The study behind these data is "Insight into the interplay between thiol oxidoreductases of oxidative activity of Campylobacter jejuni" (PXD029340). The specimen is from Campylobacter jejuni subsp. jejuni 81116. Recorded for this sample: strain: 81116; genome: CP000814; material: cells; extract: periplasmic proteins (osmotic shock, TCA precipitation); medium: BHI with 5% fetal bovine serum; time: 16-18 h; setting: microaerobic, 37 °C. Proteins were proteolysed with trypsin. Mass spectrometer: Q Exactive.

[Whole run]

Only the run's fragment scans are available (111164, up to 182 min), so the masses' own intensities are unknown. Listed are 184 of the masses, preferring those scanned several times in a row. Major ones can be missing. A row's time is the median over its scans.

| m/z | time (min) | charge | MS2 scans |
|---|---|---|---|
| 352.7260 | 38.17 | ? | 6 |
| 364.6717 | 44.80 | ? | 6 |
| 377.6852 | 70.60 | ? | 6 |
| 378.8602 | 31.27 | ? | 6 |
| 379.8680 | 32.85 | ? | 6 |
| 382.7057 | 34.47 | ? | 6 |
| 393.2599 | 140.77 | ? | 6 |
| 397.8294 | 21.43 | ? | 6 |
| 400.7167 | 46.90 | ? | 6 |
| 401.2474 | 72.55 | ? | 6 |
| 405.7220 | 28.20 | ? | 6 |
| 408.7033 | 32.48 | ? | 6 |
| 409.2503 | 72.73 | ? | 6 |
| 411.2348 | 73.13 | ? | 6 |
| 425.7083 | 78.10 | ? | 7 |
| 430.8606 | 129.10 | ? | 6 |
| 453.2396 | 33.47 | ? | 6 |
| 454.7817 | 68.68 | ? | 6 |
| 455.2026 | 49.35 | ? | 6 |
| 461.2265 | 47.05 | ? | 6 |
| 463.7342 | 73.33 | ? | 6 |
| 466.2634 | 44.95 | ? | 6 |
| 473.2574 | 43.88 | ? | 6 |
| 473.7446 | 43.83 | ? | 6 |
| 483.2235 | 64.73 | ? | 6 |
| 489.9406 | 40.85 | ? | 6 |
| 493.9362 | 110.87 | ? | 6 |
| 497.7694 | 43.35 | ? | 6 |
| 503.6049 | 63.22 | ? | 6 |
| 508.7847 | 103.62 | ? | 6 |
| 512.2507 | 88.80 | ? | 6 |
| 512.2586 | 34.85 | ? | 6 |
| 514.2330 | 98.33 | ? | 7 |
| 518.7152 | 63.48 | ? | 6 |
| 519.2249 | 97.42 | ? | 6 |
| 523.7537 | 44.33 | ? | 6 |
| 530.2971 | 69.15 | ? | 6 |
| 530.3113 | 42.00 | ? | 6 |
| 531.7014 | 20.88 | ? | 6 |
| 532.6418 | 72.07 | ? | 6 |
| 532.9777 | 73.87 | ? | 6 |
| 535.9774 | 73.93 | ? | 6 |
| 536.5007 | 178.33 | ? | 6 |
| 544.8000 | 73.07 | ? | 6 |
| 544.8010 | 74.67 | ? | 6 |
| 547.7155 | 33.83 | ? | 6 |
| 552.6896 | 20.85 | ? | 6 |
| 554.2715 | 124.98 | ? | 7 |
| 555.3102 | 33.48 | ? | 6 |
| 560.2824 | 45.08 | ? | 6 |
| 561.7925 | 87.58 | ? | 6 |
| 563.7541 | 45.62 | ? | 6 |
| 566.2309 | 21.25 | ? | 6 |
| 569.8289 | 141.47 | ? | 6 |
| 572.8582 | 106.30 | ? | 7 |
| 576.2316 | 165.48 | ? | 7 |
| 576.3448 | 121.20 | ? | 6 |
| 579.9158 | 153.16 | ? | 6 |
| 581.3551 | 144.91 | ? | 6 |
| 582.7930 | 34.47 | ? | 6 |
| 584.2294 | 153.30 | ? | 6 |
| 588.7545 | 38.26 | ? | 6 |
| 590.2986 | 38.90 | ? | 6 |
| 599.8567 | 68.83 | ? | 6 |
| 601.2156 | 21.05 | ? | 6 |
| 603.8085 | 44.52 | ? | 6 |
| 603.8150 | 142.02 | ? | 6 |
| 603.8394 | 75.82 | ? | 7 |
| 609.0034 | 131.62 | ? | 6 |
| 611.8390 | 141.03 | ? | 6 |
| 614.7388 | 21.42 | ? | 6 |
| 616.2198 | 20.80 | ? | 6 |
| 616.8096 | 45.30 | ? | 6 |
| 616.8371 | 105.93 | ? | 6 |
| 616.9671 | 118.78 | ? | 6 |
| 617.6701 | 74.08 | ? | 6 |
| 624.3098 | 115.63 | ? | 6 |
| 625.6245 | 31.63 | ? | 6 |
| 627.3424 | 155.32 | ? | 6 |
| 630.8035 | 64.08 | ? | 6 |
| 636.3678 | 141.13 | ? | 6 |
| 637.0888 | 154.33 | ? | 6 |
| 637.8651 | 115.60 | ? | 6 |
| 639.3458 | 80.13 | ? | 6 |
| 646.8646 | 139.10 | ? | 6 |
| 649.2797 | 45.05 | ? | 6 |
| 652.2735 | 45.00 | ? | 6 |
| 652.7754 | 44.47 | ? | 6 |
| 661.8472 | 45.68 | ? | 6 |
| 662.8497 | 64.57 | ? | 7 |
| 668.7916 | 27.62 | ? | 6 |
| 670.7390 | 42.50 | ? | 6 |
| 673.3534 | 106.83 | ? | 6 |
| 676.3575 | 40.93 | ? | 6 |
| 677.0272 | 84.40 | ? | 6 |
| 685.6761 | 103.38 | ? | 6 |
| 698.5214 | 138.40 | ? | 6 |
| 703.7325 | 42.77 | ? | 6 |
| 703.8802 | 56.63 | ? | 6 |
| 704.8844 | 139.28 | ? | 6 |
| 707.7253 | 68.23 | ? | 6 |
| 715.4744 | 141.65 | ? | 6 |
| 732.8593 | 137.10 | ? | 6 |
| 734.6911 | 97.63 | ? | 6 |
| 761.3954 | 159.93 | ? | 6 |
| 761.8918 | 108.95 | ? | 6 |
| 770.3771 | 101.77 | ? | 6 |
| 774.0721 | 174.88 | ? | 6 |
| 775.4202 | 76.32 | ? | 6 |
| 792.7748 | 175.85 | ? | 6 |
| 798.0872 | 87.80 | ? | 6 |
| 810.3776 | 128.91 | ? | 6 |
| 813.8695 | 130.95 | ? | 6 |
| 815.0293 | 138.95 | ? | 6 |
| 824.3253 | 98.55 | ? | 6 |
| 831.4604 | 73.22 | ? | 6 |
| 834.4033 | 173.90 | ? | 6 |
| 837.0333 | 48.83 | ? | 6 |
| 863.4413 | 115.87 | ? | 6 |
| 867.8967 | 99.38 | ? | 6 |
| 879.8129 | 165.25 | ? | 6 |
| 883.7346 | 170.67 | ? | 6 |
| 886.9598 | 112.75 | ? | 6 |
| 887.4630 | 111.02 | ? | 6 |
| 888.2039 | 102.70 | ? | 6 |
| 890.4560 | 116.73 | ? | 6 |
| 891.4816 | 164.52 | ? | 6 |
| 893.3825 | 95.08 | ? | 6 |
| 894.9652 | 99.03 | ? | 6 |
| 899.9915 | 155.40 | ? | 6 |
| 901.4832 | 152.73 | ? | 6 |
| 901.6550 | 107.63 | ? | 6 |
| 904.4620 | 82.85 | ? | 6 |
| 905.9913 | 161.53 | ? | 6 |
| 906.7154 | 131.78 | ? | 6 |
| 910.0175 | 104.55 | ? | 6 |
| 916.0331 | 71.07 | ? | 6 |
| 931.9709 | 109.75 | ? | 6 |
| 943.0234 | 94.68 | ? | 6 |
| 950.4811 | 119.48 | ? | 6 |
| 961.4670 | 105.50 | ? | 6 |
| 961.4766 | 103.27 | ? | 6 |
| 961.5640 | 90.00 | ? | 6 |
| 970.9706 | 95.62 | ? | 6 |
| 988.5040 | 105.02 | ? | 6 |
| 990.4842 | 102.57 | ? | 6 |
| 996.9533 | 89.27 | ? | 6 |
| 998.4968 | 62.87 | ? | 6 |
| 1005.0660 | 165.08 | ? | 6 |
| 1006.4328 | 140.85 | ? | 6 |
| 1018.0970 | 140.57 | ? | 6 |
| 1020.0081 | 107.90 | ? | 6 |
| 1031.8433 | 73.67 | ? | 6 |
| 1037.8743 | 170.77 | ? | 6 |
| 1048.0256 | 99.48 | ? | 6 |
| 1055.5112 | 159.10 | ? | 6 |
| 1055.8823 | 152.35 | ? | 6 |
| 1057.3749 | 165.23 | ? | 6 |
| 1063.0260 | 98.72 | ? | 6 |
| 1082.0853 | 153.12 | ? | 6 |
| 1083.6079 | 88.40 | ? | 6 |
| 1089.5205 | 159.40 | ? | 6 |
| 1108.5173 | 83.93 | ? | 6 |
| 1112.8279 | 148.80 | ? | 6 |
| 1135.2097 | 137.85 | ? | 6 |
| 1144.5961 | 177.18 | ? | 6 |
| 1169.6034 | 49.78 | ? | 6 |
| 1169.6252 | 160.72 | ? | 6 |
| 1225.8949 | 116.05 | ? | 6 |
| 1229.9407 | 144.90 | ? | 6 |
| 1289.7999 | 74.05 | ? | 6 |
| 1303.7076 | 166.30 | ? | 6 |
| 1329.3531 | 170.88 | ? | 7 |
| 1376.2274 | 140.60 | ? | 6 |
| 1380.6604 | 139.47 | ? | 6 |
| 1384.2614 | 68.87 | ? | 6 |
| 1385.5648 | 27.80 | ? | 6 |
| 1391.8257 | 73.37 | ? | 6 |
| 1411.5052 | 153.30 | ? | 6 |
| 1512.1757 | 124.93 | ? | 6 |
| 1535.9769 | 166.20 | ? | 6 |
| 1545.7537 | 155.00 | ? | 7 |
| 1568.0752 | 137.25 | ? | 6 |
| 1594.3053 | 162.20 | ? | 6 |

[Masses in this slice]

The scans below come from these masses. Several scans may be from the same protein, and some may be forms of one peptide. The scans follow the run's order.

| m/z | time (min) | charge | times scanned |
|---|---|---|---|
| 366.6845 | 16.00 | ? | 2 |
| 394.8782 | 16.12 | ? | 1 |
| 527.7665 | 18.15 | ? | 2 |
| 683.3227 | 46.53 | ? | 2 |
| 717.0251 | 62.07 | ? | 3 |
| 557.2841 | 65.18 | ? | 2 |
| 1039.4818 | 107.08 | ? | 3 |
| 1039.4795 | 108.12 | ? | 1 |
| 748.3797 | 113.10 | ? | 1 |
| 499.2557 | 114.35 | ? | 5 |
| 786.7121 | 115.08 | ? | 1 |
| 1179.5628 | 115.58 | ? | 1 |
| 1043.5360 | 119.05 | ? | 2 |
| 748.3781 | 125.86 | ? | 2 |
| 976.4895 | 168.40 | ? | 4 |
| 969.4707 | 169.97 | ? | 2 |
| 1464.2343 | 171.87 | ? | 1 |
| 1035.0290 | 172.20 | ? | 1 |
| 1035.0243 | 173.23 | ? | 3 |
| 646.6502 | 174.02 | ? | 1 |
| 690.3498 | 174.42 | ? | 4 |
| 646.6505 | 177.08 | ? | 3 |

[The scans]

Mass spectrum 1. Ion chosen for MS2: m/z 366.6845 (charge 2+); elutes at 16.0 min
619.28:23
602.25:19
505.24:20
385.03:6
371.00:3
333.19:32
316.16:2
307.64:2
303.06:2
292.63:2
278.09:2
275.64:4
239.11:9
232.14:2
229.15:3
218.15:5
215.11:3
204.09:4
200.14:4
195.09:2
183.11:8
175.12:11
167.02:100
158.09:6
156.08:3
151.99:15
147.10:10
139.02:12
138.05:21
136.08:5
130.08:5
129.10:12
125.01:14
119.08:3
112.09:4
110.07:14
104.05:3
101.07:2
Matched peaks: imm. R-17 112.09 | y(1)-17 158.09 | y(1) 175.12 | a(2) 200.14 | y(2)-17 215.11 | y(2) 232.14 | y(3)-17 316.16 | y(3) 333.19 | y(5) 505.24 | y(6)-17 602.25 | y(6) 619.28
Candidates, best first:
- LNGDTGR, strong, 95%
Protein: Major outer membrane protein (porA, P80672)

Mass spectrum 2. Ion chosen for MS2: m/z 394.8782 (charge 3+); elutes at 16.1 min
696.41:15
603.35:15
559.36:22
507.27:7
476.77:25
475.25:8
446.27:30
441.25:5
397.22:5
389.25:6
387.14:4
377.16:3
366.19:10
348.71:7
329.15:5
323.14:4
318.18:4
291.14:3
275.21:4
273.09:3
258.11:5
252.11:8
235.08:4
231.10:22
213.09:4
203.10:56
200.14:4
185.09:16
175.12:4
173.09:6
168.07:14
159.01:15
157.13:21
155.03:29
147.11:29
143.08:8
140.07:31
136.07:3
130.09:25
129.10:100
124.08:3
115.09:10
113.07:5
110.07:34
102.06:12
Matched peaks: imm. E 102.06 | imm. H 110.07 | internal AA-28 115.09 | y(1)-18 129.10 | y(1)-17 130.09 | internal AA 143.08 | y(1) 147.11 | a(2) 203.10 | b(2)-18 213.09 | b(2) 231.10 | internal NH 252.11 | y(2) 275.21 | internal ANH 323.14 | y(7)(2+) 348.71 | y(4) 389.25 | y(8)-17(2+) 397.22 | y(9)(2+) 441.25 | y(5) 446.27 | y(10)(2+) 476.77 | y(6) 559.36 | y(7) 696.41
Candidates, best first:
- TEAANHLGGGKK, very strong, 99%
Protein: Major outer membrane protein (porA, P80672)

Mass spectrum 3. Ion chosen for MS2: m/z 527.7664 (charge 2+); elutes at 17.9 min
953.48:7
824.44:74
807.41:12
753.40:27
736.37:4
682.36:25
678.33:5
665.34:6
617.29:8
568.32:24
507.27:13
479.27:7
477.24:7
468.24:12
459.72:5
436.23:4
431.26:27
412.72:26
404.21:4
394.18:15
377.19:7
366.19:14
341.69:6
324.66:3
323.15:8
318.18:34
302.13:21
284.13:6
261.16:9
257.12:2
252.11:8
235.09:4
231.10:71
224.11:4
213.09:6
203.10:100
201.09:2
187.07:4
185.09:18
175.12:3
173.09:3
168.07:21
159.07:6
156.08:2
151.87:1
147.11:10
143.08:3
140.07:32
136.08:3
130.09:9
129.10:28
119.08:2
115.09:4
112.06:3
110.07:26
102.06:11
Against scan 2, this peptide measures about 128.09 Da lighter. Recurring here: that scan's b(2) and y(1). Moved by the same mass, divided by the ion's charge: that scan's y(4) to 261.16 (y(3) here), y(5) to 318.18 (y(4) here), y(6) to 431.26 (y(5) here), y(7) to 568.32 (y(6) here), y(10)(2+) to 412.72 (y(9)(2+) here).
Matched peaks: imm. E 102.06 | imm. H 110.07 | internal AA-28 115.09 | y(1)-18 129.10 | y(1)-17 130.09 | internal AA 143.08 | y(1) 147.11 | internal EA-28 173.09 | internal EA 201.09 | a(2) 203.10 | b(2)-18 213.09 | internal NH-28 224.11 | b(2) 231.10 | internal NH 252.11 | internal AAN 257.12 | y(3) 261.16 | b(3)-18 284.13 | b(3) 302.13 | y(4) 318.18 | internal ANH 323.15 | y(7)(2+) 341.69 | internal AANH 394.18 | y(9)-17(2+) 404.21 | y(9)(2+) 412.72 | y(5) 431.26 | internal ANHL 436.23 | y(10)-18(2+) 468.24 | y(10)(2+) 477.24 | y(6) 568.32 | y(7)-17 665.34 | y(7) 682.36 | y(8)-17 736.37 | y(8) 753.40 | y(9)-17 807.41 | y(9) 824.44 | y(10) 953.48
Candidates, best first:
- TEAANHLGGGK, very strong, 99%
Protein: Major outer membrane protein (porA, P80672)

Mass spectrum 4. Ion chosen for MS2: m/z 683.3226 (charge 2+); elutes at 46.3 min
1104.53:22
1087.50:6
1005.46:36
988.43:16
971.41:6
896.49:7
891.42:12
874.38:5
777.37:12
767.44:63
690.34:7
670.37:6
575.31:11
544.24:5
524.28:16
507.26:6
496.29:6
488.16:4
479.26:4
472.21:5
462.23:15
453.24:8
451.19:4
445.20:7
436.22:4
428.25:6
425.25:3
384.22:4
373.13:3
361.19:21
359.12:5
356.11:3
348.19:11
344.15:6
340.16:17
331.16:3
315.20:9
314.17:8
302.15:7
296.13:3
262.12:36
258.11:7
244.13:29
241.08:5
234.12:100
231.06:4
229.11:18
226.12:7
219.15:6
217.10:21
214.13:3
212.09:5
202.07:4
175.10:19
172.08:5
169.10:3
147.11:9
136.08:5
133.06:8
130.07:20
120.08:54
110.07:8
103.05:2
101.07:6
Matched peaks: imm. F 120.08 | y(1) 147.11 | a(2) 234.12 | b(2) 262.12 | y(3)-17 331.16 | y(3) 348.19 | b(3) 361.19 | y(4)-17 445.20 | y(4) 462.23 | y(5) 575.31 | y(9)-17 988.43 | y(9) 1005.46 | y(10)-17 1087.50 | y(10) 1104.53
Candidates, best first:
- NFVDNSNLNNSK, strong, 95%
Protein: Major outer membrane protein (porA, P80672) (or a close relative)

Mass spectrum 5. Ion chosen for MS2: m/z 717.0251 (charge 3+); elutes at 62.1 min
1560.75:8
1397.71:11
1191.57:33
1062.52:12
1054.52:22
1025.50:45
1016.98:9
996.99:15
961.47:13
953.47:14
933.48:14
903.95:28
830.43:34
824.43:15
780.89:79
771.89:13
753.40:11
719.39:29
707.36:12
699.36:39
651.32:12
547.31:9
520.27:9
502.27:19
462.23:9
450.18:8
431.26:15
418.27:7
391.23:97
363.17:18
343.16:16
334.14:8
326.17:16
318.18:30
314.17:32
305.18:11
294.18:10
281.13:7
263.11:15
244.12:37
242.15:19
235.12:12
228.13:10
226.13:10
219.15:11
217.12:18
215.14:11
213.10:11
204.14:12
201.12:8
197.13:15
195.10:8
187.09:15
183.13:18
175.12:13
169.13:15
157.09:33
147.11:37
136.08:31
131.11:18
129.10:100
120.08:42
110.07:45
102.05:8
Compared with scan 3, this peptide measures about 1094.54 Da heavier. Recurring here: that scan's y(1), y(4), y(5), y(8), y(9) and y(10).
Matched peaks: imm. E 102.05 | imm. H 110.07 | imm. F 120.08 | imm. Y 136.08 | y(1) 147.11 | b(2) 157.09 | y(2) 204.14 | b(3) 228.13 | y(4) 318.18 | internal ADF 334.14 | b(4) 343.16 | y(5) 431.26 | y(15)(2+) 699.36 | y(8) 753.40 | y(16)-18(2+) 771.89 | y(16)(2+) 780.89 | y(9) 824.43 | y(17)(2+) 830.43 | y(18)(2+) 903.95 | y(10) 953.47 | y(19)(2+) 961.47 | y(20)(2+) 996.99 | y(21)-17(2+) 1016.98 | y(21)(2+) 1025.50 | y(11) 1054.52 | y(15) 1397.71 | y(16) 1560.75
Candidates, best first:
- VGADFVYGGTKTEAANHLGGGK, very strong, 99%
Protein: Major outer membrane protein (porA, P80672)
Another precursor seems to contribute: IQEEGTEVELTGK, 2+, precursor 716.86. Ions: b(2) 242.15 | y(3) 305.18 | y(4) 418.27 | y(5) 547.31 | y(9) 933.48 | y(11) 1191.57

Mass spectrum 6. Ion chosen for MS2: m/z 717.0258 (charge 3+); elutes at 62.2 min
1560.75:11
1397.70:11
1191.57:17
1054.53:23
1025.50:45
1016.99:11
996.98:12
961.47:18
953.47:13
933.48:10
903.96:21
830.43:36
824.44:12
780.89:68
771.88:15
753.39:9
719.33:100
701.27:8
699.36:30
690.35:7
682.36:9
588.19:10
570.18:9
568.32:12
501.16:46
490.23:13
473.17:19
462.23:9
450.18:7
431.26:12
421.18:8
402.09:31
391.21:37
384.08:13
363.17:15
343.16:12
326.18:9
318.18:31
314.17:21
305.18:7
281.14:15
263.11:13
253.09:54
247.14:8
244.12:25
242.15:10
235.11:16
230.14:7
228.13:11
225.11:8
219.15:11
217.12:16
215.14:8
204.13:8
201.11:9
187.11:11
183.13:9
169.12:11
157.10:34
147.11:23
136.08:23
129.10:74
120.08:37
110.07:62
Same precursor as scan 5 and at about the same time. Shared peaks include that scan's y(15)(2+), y(16), y(16)(2+), y(17)(2+), y(18)(2+), y(19)(2+), y(20)(2+) and y(21)(2+).
Matched peaks: imm. H 110.07 | imm. F 120.08 | imm. Y 136.08 | y(1) 147.11 | b(2) 157.10 | y(2)-17 187.11 | y(2) 204.13 | b(3) 228.13 | internal FV 247.14 | y(4) 318.18 | b(4) 343.16 | y(5) 431.26 | a(5) 462.23 | b(5) 490.23 | y(6) 568.32 | y(7) 682.36 | y(15)-18(2+) 690.35 | y(15)(2+) 699.36 | y(8) 753.39 | y(16)-18(2+) 771.88 | y(16)(2+) 780.89 | y(9) 824.44 | y(17)(2+) 830.43 | y(18)(2+) 903.96 | y(10) 953.47 | y(19)(2+) 961.47 | y(20)(2+) 996.98 | y(21)-17(2+) 1016.99 | y(21)(2+) 1025.50 | y(11) 1054.53 | y(15) 1397.70 | y(16) 1560.75
Candidates, best first:
- VGADFVYGGTKTEAANHLGGGK, very strong, 99%
Protein: Major outer membrane protein (porA, P80672)

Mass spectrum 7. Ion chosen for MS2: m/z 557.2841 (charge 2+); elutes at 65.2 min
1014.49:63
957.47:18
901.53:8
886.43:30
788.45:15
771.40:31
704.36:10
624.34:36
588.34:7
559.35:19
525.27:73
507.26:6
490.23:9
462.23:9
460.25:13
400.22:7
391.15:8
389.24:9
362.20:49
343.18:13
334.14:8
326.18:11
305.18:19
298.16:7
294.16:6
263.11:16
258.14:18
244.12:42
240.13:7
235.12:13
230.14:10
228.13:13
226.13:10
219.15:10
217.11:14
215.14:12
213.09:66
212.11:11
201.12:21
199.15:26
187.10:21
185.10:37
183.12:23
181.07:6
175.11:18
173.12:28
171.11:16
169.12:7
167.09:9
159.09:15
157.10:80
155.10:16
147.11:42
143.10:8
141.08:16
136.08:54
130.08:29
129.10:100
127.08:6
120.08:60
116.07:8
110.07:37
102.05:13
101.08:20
Relative to scan 5, the neutral mass is about 1035.50 Da lighter. Shared peaks include that scan's b(2), b(3) and y(1). Shifted by that mass: scan 5's y(15) to 362.20 (y(4) here), y(16) to 525.27 (y(5) here).
Matched peaks: imm. F 120.08 | imm. Y 136.08 | y(1) 147.11 | b(2) 157.10 | b(3) 228.13 | y(3) 305.18 | internal ADF 334.14 | y(4) 362.20 | a(5) 462.23 | b(5) 490.23 | y(5)-18 507.26 | y(5) 525.27 | y(6) 624.34 | y(7) 771.40 | y(8) 886.43 | y(9) 957.47 | y(10) 1014.49
Candidates, best first:
- VGADFVYGGTK, very strong, 99%
Protein: Major outer membrane protein (porA, P80672)

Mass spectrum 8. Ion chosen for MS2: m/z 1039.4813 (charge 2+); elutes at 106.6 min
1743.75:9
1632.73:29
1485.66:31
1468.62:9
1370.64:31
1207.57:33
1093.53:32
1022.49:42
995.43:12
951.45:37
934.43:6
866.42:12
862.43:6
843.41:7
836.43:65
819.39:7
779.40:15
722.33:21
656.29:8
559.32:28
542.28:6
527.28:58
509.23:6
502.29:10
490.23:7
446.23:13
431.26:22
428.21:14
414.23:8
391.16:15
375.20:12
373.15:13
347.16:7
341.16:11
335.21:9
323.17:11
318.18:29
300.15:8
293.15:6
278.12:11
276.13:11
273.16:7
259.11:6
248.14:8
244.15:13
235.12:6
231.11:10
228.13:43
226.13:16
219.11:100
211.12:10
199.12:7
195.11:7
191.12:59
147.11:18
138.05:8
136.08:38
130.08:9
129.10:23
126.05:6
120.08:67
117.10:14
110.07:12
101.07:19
Matched peaks: imm. Q 101.07 | imm. F 120.08 | imm. Y 136.08 | a(2) 191.12 | b(2) 219.11 | internal VQ 228.13 | b(3) 318.18 | internal QFD 391.16 | y(4)-17 414.23 | internal VQFD 490.23 | y(6) 559.32 | y(8) 779.40 | y(9)-17 819.39 | y(9) 836.43 | y(10)-17 934.43 | y(10) 951.45 | y(11) 1022.49 | y(12) 1093.53 | y(13) 1207.57 | y(14) 1370.64 | y(15) 1485.66 | y(16) 1632.73 | b(17)-18 1743.75
Candidates, best first:
- AFVQFDYNAADGGYGANGIK, very strong, 99%
Protein: Major outer membrane protein (porA, P80672)

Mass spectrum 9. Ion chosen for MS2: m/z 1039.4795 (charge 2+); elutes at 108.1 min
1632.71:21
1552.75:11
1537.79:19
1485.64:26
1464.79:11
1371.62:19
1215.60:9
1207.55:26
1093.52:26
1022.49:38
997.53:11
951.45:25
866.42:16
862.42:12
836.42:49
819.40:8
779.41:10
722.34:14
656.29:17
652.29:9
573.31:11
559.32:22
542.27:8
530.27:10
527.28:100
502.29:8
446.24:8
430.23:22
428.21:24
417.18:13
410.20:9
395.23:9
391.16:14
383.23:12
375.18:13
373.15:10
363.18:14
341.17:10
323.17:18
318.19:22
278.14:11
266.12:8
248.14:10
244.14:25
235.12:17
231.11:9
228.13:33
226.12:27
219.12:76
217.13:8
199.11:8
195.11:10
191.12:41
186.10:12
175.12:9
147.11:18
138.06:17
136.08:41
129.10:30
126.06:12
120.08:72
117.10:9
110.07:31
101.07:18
Same precursor as scan 8, but 2 min later. Recurring here: scan 8's y(8), y(9), y(10), y(11), y(12), y(13), y(15) and y(16).
Matched peaks: imm. Q 101.07 | imm. F 120.08 | y(1)-18 129.10 | imm. Y 136.08 | y(1) 147.11 | a(2) 191.12 | b(2) 219.12 | internal VQ 228.13 | b(3) 318.19 | internal QFD 391.16 | b(4) 446.24 | y(5) 502.29 | y(6) 559.32 | y(8) 779.41 | y(9)-17 819.40 | y(9) 836.42 | y(10) 951.45 | y(11) 1022.49 | y(12) 1093.52 | y(13) 1207.55 | y(15) 1485.64 | y(16) 1632.71
Candidates, best first:
- AFVQFDYNAADGGYGANGIK, very strong, 99%
Protein: Major outer membrane protein (porA, P80672)

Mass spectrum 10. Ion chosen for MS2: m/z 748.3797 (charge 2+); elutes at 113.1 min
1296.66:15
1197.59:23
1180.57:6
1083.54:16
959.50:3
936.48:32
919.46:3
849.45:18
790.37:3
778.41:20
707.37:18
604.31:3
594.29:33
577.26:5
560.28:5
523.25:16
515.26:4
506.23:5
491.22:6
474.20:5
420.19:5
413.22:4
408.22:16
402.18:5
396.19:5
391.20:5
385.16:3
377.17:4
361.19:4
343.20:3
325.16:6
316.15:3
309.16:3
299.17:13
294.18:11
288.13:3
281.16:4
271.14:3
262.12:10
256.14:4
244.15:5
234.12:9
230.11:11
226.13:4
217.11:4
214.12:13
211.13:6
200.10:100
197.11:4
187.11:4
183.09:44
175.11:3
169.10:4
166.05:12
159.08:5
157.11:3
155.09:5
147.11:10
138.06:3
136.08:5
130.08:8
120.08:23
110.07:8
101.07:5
Matched peaks: imm. Q 101.07 | imm. F 120.08 | b(2) 200.10 | internal VN 214.12 | internal NF-28 234.12 | internal NF 262.12 | b(3)-18 281.16 | y(2) 294.18 | b(3) 299.17 | internal SAAI 343.20 | internal VNF 361.19 | y(3)-17 391.20 | y(3) 408.22 | b(4) 413.22 | y(4)-17 506.23 | y(4) 523.25 | b(5) 560.28 | y(5)-17 577.26 | y(5) 594.29 | y(6) 707.37 | y(7) 778.41 | y(8) 849.45 | y(9)-17 919.46 | y(9) 936.48 | y(10) 1083.54 | y(11)-17 1180.57 | y(11) 1197.59 | y(12) 1296.66
Candidates, best first:
- AQVNFSAAIADNFK, very strong, 99%
Protein: Major outer membrane protein (porA, P80672)

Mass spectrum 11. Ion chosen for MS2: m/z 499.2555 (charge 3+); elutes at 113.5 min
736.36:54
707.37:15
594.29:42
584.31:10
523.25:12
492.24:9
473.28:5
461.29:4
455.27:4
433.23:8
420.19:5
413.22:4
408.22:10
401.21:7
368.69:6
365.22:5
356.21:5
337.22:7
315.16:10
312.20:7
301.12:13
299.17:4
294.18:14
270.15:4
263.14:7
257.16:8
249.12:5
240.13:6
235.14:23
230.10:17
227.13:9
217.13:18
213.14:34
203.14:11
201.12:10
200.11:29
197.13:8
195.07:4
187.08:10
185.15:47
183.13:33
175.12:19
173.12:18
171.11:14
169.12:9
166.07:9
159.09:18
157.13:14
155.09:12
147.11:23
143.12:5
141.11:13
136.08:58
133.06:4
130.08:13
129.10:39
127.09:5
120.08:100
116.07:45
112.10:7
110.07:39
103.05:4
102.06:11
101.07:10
The same neutral mass as scan 10, at another charge and at about the same time. Shared peaks include scan 10's b(3), b(4), y(2), y(3), y(4), y(5) and y(6).
Matched peaks: imm. Q 101.07 | imm. F 120.08 | y(2) 294.18 | b(3) 299.17 | y(3) 408.22 | b(4) 413.22 | y(4) 523.25 | y(5) 594.29 | y(6) 707.37
Candidates, best first:
- AQVNFSAAIADNFK, strong, 95%
Protein: Major outer membrane protein (porA, P80672)

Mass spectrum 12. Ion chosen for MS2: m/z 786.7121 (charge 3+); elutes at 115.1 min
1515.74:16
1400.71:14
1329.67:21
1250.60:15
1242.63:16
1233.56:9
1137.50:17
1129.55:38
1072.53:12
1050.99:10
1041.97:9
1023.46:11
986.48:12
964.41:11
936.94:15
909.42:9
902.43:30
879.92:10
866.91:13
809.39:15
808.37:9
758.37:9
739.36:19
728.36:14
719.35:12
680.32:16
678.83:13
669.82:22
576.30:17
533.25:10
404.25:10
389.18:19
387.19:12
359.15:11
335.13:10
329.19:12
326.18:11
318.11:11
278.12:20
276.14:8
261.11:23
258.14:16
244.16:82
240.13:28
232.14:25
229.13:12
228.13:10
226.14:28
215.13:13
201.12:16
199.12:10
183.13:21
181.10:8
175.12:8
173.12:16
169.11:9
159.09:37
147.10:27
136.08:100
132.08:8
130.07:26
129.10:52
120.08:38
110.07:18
Matched peaks: imm. Y 136.08 | imm. W 159.09 | b(3)-18 240.13 | b(4) 387.19 | y(3) 404.25 | y(5) 576.30 | y(6) 739.36 | y(14)(2+) 758.37 | y(16)(2+) 879.92 | y(7) 902.43 | y(17)(2+) 936.94 | y(18)(2+) 986.48 | y(19)(2+) 1050.99 | y(9) 1072.53 | y(10) 1129.55 | y(11) 1242.63 | y(12) 1329.67 | y(13) 1400.71 | y(14) 1515.74
Candidates, best first:
- GSIEVNGWDASLGGLYYGDKEK, very strong, 99%
Protein: Major outer membrane protein (porA, P80672)

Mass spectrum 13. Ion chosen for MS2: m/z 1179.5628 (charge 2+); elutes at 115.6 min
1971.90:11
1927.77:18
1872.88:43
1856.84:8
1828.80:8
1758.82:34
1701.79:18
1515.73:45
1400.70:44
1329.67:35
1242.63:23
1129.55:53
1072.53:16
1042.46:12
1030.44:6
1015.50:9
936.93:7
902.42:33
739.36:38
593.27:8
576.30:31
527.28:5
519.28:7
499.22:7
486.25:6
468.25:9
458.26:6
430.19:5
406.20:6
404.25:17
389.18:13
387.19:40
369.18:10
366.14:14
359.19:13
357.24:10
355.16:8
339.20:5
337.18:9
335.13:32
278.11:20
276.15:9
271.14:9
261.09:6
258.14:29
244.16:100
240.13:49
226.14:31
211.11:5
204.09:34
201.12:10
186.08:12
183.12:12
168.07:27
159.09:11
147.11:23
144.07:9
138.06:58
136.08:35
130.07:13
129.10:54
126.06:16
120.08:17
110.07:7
The same neutral mass as scan 12, at another charge. Recurring here: that scan's y(7), y(9), y(10), y(11), y(12), y(13), y(14) and y(17)(2+).
Matched peaks: y(1)-18 129.10 | imm. Y 136.08 | y(1) 147.11 | imm. W 159.09 | internal SI 201.12 | b(3)-18 240.13 | b(3) 258.14 | internal VNG 271.14 | y(2) 276.15 | a(4) 359.19 | b(4)-18 369.18 | b(4) 387.19 | y(3) 404.25 | internal GDKE 430.19 | a(5) 458.26 | b(5)-18 468.25 | b(5) 486.25 | y(4) 519.28 | y(5) 576.30 | y(6) 739.36 | y(7) 902.42 | y(17)(2+) 936.93 | y(8) 1015.50 | y(9) 1072.53 | y(10) 1129.55 | y(11) 1242.63 | y(12) 1329.67 | y(13) 1400.70 | y(14) 1515.73 | y(15) 1701.79 | y(16) 1758.82 | y(17) 1872.88
Candidates, best first:
- GSIEVNGWDASLGGLYYGDKEK, very strong, 99%
Protein: Major outer membrane protein (porA, P80672)

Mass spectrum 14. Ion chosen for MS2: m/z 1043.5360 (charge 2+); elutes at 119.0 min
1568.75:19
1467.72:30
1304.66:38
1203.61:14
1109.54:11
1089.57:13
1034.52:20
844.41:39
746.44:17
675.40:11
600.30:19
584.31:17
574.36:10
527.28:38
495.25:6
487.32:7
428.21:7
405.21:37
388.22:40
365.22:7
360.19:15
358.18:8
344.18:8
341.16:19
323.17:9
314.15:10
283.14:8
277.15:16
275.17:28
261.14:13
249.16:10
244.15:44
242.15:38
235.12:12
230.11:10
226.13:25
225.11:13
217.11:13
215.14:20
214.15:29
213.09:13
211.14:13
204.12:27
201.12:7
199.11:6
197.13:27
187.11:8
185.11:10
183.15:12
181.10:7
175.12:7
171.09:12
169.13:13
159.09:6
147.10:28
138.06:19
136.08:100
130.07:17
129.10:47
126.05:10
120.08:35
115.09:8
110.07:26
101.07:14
Matched peaks: a(1) 101.07 | imm. Y 136.08 | y(2)-17 187.11 | a(2) 214.15 | b(2) 242.15 | y(3) 275.17 | b(3) 405.21 | y(5) 487.32 | y(6) 574.36 | y(7) 675.40 | y(8) 746.44 | prec-18(2+) 1034.52 | y(11) 1089.57 | y(12) 1203.61 | y(13) 1304.66 | y(14) 1467.72 | y(15) 1568.75
Candidates, best first:
- QLYLTYTNEDVATSVIAGK, very strong, 98%
Protein: Major outer membrane protein (porA, P80672)

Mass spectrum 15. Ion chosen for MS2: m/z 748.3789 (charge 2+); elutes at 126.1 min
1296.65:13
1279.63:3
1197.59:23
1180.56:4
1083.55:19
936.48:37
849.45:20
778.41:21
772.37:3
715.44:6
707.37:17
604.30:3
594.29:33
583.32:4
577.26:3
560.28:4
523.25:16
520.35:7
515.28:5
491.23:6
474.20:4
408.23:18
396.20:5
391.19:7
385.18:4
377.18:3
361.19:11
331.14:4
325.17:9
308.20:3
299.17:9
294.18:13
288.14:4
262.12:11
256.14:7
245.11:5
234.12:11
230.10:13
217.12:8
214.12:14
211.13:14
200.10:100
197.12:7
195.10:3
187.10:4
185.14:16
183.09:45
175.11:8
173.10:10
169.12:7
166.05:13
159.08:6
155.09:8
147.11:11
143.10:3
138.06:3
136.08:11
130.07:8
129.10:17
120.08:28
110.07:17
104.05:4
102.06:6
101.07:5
The same neutral mass as scan 11, in a different charge state, but 13 min later. The peaks in common include that scan's b(3), y(2), y(3), y(4), y(5) and y(6).
Matched peaks: imm. Q 101.07 | imm. F 120.08 | b(2) 200.10 | internal VN 214.12 | internal NF-28 234.12 | internal NF 262.12 | y(2) 294.18 | b(3) 299.17 | internal VNF 361.19 | internal FSAA 377.18 | y(3) 408.23 | y(4) 523.25 | b(5) 560.28 | y(5)-17 577.26 | y(5) 594.29 | y(6) 707.37 | b(8)-17 772.37 | y(7) 778.41 | y(8) 849.45 | y(9) 936.48 | y(10) 1083.55 | y(11)-17 1180.56 | y(11) 1197.59 | y(12)-17 1279.63 | y(12) 1296.65
Candidates, best first:
- AQVNFSAAIADNFK, very strong, 99%
Protein: Major outer membrane protein (porA, P80672)

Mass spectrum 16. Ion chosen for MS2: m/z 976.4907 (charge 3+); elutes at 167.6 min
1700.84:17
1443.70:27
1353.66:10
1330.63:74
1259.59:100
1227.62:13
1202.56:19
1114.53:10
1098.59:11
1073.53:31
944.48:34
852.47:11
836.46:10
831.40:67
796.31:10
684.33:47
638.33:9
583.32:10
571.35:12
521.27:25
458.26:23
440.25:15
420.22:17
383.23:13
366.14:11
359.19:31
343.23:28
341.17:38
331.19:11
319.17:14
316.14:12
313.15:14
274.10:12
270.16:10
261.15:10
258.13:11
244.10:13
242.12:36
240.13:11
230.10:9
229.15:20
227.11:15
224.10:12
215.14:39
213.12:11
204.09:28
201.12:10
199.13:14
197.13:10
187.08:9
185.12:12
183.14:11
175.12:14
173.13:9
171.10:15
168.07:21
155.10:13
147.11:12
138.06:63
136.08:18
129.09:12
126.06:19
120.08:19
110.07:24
Matched peaks: imm. F 120.08 | imm. Y 136.08 | internal TV-28 173.13 | y(1) 175.12 | internal TV 201.12 | y(3) 319.17 | b(4) 359.19 | y(4) 420.22 | b(5)-18 440.25 | b(5) 458.26 | y(5) 521.27 | b(6) 571.35 | y(6) 684.33 | y(7) 831.40 | y(8) 944.48 | y(9) 1073.53 | b(11) 1114.53 | y(10) 1202.56 | b(12) 1227.62 | y(11) 1259.59 | y(12) 1330.63 | b(14)-18 1353.66 | y(13) 1443.70 | y(16) 1700.84
Candidates, best first:
- ASTVVIEDQGNLGSLLAGEEIFYTTGSR, weak, 50%
- ASTVVIEDQGNIGSLLAGEEIFYTTGSR, weak, 50%
Protein: Major outer membrane protein (porA, P80672)

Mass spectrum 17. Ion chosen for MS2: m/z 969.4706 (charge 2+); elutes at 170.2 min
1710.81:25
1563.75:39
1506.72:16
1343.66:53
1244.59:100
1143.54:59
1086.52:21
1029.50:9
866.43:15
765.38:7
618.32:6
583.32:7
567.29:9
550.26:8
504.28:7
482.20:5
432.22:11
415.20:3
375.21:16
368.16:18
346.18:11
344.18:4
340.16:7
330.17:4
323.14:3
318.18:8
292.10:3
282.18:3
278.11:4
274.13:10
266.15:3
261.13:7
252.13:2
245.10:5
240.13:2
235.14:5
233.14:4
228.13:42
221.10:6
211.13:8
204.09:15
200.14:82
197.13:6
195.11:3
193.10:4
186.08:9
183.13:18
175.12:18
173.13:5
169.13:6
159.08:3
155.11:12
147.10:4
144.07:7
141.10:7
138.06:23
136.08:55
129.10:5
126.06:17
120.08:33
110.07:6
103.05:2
Matched peaks: imm. F 120.08 | imm. Y 136.08 | y(1) 175.12 | a(2) 200.14 | b(2) 228.13 | internal GGY 278.11 | internal ETV 330.17 | internal FGY 368.16 | b(4)-17 415.20 | b(4) 432.22 | y(4) 504.28 | y(5) 618.32 | y(6) 765.38 | y(7) 866.43 | y(8) 1029.50 | y(9) 1086.52 | y(10) 1143.54 | y(11) 1244.59 | y(12) 1343.66 | y(13) 1506.72 | y(14) 1563.75 | y(15) 1710.81
Candidates, best first:
- NIFGYVTGGYTFNETVR, very strong, 99%
Protein: Major outer membrane protein (porA, P80672)

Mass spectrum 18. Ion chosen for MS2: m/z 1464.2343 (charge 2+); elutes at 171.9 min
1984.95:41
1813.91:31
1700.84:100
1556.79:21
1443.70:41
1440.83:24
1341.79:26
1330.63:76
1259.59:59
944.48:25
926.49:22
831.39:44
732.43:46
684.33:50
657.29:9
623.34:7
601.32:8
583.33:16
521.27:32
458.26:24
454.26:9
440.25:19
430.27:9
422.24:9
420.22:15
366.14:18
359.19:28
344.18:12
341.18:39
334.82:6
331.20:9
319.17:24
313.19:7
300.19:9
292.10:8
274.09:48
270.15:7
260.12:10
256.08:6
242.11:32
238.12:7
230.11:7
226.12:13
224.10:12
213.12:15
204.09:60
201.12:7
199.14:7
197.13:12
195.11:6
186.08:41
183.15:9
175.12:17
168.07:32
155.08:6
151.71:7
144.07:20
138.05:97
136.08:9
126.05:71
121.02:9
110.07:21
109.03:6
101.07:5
Matched peaks: imm. Q 101.07 | imm. Y 136.08 | y(1) 175.12 | internal VV 199.14 | internal TV 201.12 | b(3)-18 242.11 | b(3) 260.12 | internal TVV 300.19 | y(3) 319.17 | a(4) 331.20 | b(4)-18 341.18 | b(4) 359.19 | y(4) 420.22 | a(5) 430.27 | b(5)-18 440.25 | b(5) 458.26 | y(5) 521.27 | y(6) 684.33 | y(7) 831.39 | y(8) 944.48 | y(11) 1259.59 | y(12) 1330.63 | y(13) 1443.70 | y(14) 1556.79 | y(16) 1700.84 | y(17) 1813.91
Candidates, best first:
- ASTVVIEDQGNLGSLLAGEEIFYTTGSR, weak, 50%
- ASTVVIEDQGNIGSLLAGEEIFYTTGSR, weak, 50%
Protein: Major outer membrane protein (porA, P80672)

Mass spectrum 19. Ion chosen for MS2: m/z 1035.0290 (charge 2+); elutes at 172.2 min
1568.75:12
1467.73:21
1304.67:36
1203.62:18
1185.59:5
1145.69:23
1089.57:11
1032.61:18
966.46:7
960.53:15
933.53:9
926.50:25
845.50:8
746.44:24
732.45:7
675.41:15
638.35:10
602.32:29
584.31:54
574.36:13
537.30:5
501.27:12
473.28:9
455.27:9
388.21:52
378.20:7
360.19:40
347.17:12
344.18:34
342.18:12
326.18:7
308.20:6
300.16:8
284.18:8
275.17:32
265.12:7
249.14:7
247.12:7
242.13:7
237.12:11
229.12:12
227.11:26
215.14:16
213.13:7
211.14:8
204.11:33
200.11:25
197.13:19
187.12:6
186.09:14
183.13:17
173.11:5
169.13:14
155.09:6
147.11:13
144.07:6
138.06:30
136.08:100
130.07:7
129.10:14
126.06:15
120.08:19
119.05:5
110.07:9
Relative to scan 14, the neutral mass is about 17.01 Da lighter. The peaks in common include that scan's y(3), y(6), y(7), y(8), y(11), y(12), y(13) and y(14).
Matched peaks: y(1)-18 129.10 | imm. Y 136.08 | y(1) 147.11 | a(2) 197.13 | internal LT 215.14 | internal TY-28 237.12 | internal TY 265.12 | y(3) 275.17 | a(3) 360.19 | internal YLT 378.20 | a(4) 473.28 | b(4) 501.27 | y(6) 574.36 | b(5)-18 584.31 | b(5) 602.32 | y(7) 675.41 | y(8) 746.44 | y(9) 845.50 | y(10) 960.53 | y(11) 1089.57 | y(12) 1203.62 | y(13) 1304.67 | y(14) 1467.73
Candidates, best first:
- [-17.0265]-QLYLTYTNEDVATSVIAGK, very strong, 99%
Protein: Major outer membrane protein (porA, P80672)

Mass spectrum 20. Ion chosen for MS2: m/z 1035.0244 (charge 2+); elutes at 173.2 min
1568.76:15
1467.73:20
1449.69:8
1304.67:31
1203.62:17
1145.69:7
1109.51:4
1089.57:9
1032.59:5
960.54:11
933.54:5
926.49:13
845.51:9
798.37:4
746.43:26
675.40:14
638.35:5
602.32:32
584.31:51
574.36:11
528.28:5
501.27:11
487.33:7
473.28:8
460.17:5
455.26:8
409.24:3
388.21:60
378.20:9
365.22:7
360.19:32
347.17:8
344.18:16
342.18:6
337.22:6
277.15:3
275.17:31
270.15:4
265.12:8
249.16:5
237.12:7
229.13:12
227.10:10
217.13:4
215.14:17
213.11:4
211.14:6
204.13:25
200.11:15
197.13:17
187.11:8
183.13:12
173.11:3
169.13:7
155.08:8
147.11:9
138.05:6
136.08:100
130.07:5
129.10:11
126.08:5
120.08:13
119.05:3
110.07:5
Same precursor as scan 19. Recurring here: that scan's y(7), y(8), y(9), y(10), y(11), y(12), y(13) and y(14).
Matched peaks: y(1)-18 129.10 | imm. Y 136.08 | y(1) 147.11 | y(2)-17 187.11 | a(2) 197.13 | internal LT 215.14 | internal TY-28 237.12 | internal TY 265.12 | y(3) 275.17 | a(3) 360.19 | internal YLT 378.20 | internal TNED 460.17 | a(4) 473.28 | y(5) 487.33 | b(4) 501.27 | y(6) 574.36 | b(5)-18 584.31 | b(5) 602.32 | y(7) 675.40 | y(8) 746.43 | y(9) 845.51 | y(10) 960.54 | y(11) 1089.57 | b(9) 1109.51 | y(12) 1203.62 | y(13) 1304.67 | y(14) 1467.73
Candidates, best first:
- [-17.0265]-QLYLTYTNEDVATSVIAGK, very strong, 99%
Protein: Major outer membrane protein (porA, P80672)

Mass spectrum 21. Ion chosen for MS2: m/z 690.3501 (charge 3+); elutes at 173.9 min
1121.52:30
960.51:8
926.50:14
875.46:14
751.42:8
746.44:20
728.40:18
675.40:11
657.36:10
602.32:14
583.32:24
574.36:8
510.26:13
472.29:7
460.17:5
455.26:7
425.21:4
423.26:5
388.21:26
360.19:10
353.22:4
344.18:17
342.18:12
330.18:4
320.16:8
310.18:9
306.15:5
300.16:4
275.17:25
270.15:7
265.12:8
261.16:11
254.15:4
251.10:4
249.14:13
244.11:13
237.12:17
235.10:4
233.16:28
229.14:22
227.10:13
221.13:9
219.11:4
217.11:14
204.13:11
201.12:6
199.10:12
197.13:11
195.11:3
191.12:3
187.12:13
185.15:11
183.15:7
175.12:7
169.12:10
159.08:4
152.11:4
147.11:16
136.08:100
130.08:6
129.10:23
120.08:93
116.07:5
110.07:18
The same neutral mass as scan 20, in a different charge state. Recurring here: scan 20's b(5), y(1), y(3), y(6), y(7) and y(8).
Matched peaks: imm. Y 136.08 | y(1) 147.11 | a(2) 197.13 | y(2) 204.13 | y(3) 275.17 | a(3) 360.19 | y(9)(2+) 423.26 | internal TNED 460.17 | y(6) 574.36 | b(5) 602.32 | y(7) 675.40 | y(8) 746.44
Candidates, best first:
- [-17.0265]-QLYLTYTNEDVATSVIAGK, strong, 90%
Protein: Major outer membrane protein (porA, P80672)

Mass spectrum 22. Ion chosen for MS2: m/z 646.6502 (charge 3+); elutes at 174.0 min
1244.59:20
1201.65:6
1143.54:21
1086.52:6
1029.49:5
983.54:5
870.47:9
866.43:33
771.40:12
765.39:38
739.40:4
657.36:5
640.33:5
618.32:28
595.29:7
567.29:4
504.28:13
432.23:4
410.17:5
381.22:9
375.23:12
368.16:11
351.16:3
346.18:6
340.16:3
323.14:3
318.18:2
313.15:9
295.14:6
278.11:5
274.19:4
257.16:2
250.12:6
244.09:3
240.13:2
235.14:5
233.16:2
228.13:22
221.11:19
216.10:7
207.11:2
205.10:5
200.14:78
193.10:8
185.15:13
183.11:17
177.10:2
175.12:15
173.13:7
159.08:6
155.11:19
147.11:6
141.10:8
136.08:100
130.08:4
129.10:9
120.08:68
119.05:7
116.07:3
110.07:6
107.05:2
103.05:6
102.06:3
The same neutral mass as scan 17, at another charge, but 4 min later. Shared peaks include scan 17's y(4), y(5), y(6), y(7), y(8), y(9), y(10) and y(11).
Matched peaks: imm. E 102.06 | imm. F 120.08 | imm. Y 136.08 | y(1) 175.12 | internal FG-28 177.10 | a(2) 200.14 | internal FG 205.10 | internal TGG 216.10 | b(2) 228.13 | internal NE 244.09 | y(2)-17 257.16 | y(2) 274.19 | internal GGY 278.11 | internal IFG 318.18 | internal FGY 368.16 | y(3) 375.23 | b(4) 432.23 | y(4) 504.28 | a(5) 567.29 | b(5) 595.29 | y(5) 618.32 | y(6) 765.39 | y(7) 866.43 | y(8) 1029.49 | y(9) 1086.52 | y(10) 1143.54 | y(11) 1244.59
Candidates, best first:
- NIFGYVTGGYTFNETVR, very strong, 99%
Protein: Major outer membrane protein (porA, P80672)

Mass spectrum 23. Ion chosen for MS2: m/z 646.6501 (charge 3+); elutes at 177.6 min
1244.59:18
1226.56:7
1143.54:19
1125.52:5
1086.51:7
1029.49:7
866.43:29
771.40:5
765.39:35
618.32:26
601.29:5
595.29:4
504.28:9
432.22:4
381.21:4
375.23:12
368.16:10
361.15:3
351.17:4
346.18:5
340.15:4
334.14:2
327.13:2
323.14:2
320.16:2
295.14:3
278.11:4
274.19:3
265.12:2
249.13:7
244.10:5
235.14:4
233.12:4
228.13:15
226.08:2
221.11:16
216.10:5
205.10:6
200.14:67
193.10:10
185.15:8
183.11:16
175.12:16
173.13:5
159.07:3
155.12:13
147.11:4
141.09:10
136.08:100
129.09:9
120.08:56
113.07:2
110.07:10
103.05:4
The same precursor as scan 22, but 4 min later. The peaks in common include scan 22's y(1), y(2), y(4), y(5), y(6), y(7), y(10) and y(11).
Matched peaks: imm. F 120.08 | imm. Y 136.08 | y(1) 175.12 | a(2) 200.14 | internal FG 205.10 | internal TGG 216.10 | b(2) 228.13 | internal YT 265.12 | y(2) 274.19 | internal GGY 278.11 | internal GYV 320.16 | internal FGY 368.16 | b(4) 432.22 | y(4) 504.28 | b(5) 595.29 | y(5)-17 601.29 | y(5) 618.32 | y(6) 765.39 | y(7) 866.43 | y(10)-18 1125.52 | y(10) 1143.54 | y(11) 1244.59
Candidates, best first:
- NIFGYVTGGYTFNETVR, very strong, 99%
Protein: Major outer membrane protein (porA, P80672)

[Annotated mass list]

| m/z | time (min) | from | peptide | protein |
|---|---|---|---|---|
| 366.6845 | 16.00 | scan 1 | LNGDTGR | porA |
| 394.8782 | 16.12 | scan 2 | TEAANHLGGGKK | porA |
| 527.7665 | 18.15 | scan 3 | TEAANHLGGGK | porA |
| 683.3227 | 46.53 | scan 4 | NFVDNSNLNNSK | porA (or a close relative) |
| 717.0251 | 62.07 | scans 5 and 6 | VGADFVYGGTKTEAANHLGGGK | porA |
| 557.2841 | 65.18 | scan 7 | VGADFVYGGTK | porA |
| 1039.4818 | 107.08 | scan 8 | AFVQFDYNAADGGYGANGIK | porA |
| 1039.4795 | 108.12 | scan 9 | AFVQFDYNAADGGYGANGIK | porA |
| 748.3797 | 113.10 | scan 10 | AQVNFSAAIADNFK | porA |
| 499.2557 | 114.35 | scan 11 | AQVNFSAAIADNFK | porA |
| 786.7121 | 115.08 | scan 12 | GSIEVNGWDASLGGLYYGDKEK | porA |
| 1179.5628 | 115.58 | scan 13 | GSIEVNGWDASLGGLYYGDKEK | porA |
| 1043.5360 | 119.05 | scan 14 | QLYLTYTNEDVATSVIAGK | porA |
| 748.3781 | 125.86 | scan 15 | AQVNFSAAIADNFK | porA |
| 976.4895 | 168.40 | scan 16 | ASTVVIEDQGNLGSLLAGEEIFYTTGSR (I or L uncertain) | porA |
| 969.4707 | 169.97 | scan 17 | NIFGYVTGGYTFNETVR | porA |
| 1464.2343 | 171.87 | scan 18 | ASTVVIEDQGNLGSLLAGEEIFYTTGSR (I or L uncertain) | porA |
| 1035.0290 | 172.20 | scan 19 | [-17.0265]-QLYLTYTNEDVATSVIAGK | porA |
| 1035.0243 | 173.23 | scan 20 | [-17.0265]-QLYLTYTNEDVATSVIAGK | porA |
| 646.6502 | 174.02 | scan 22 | NIFGYVTGGYTFNETVR | porA |
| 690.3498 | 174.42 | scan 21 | [-17.0265]-QLYLTYTNEDVATSVIAGK | porA |
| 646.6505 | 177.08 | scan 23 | NIFGYVTGGYTFNETVR | porA |

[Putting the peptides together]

- Scans 1, 2, 3, 4, 5, 6, 7, 8, 9, 10, 11, 12, 13, 14, 15, 16, 17, 18, 19, 20, 21, 22 and 23: 12 peptides of Major outer membrane protein (porA, P80672). These scans cover residues 50-61, 68-101, 111-129 and 279-375 of its 424 residues. 1 of the peptides could also come from a close relative.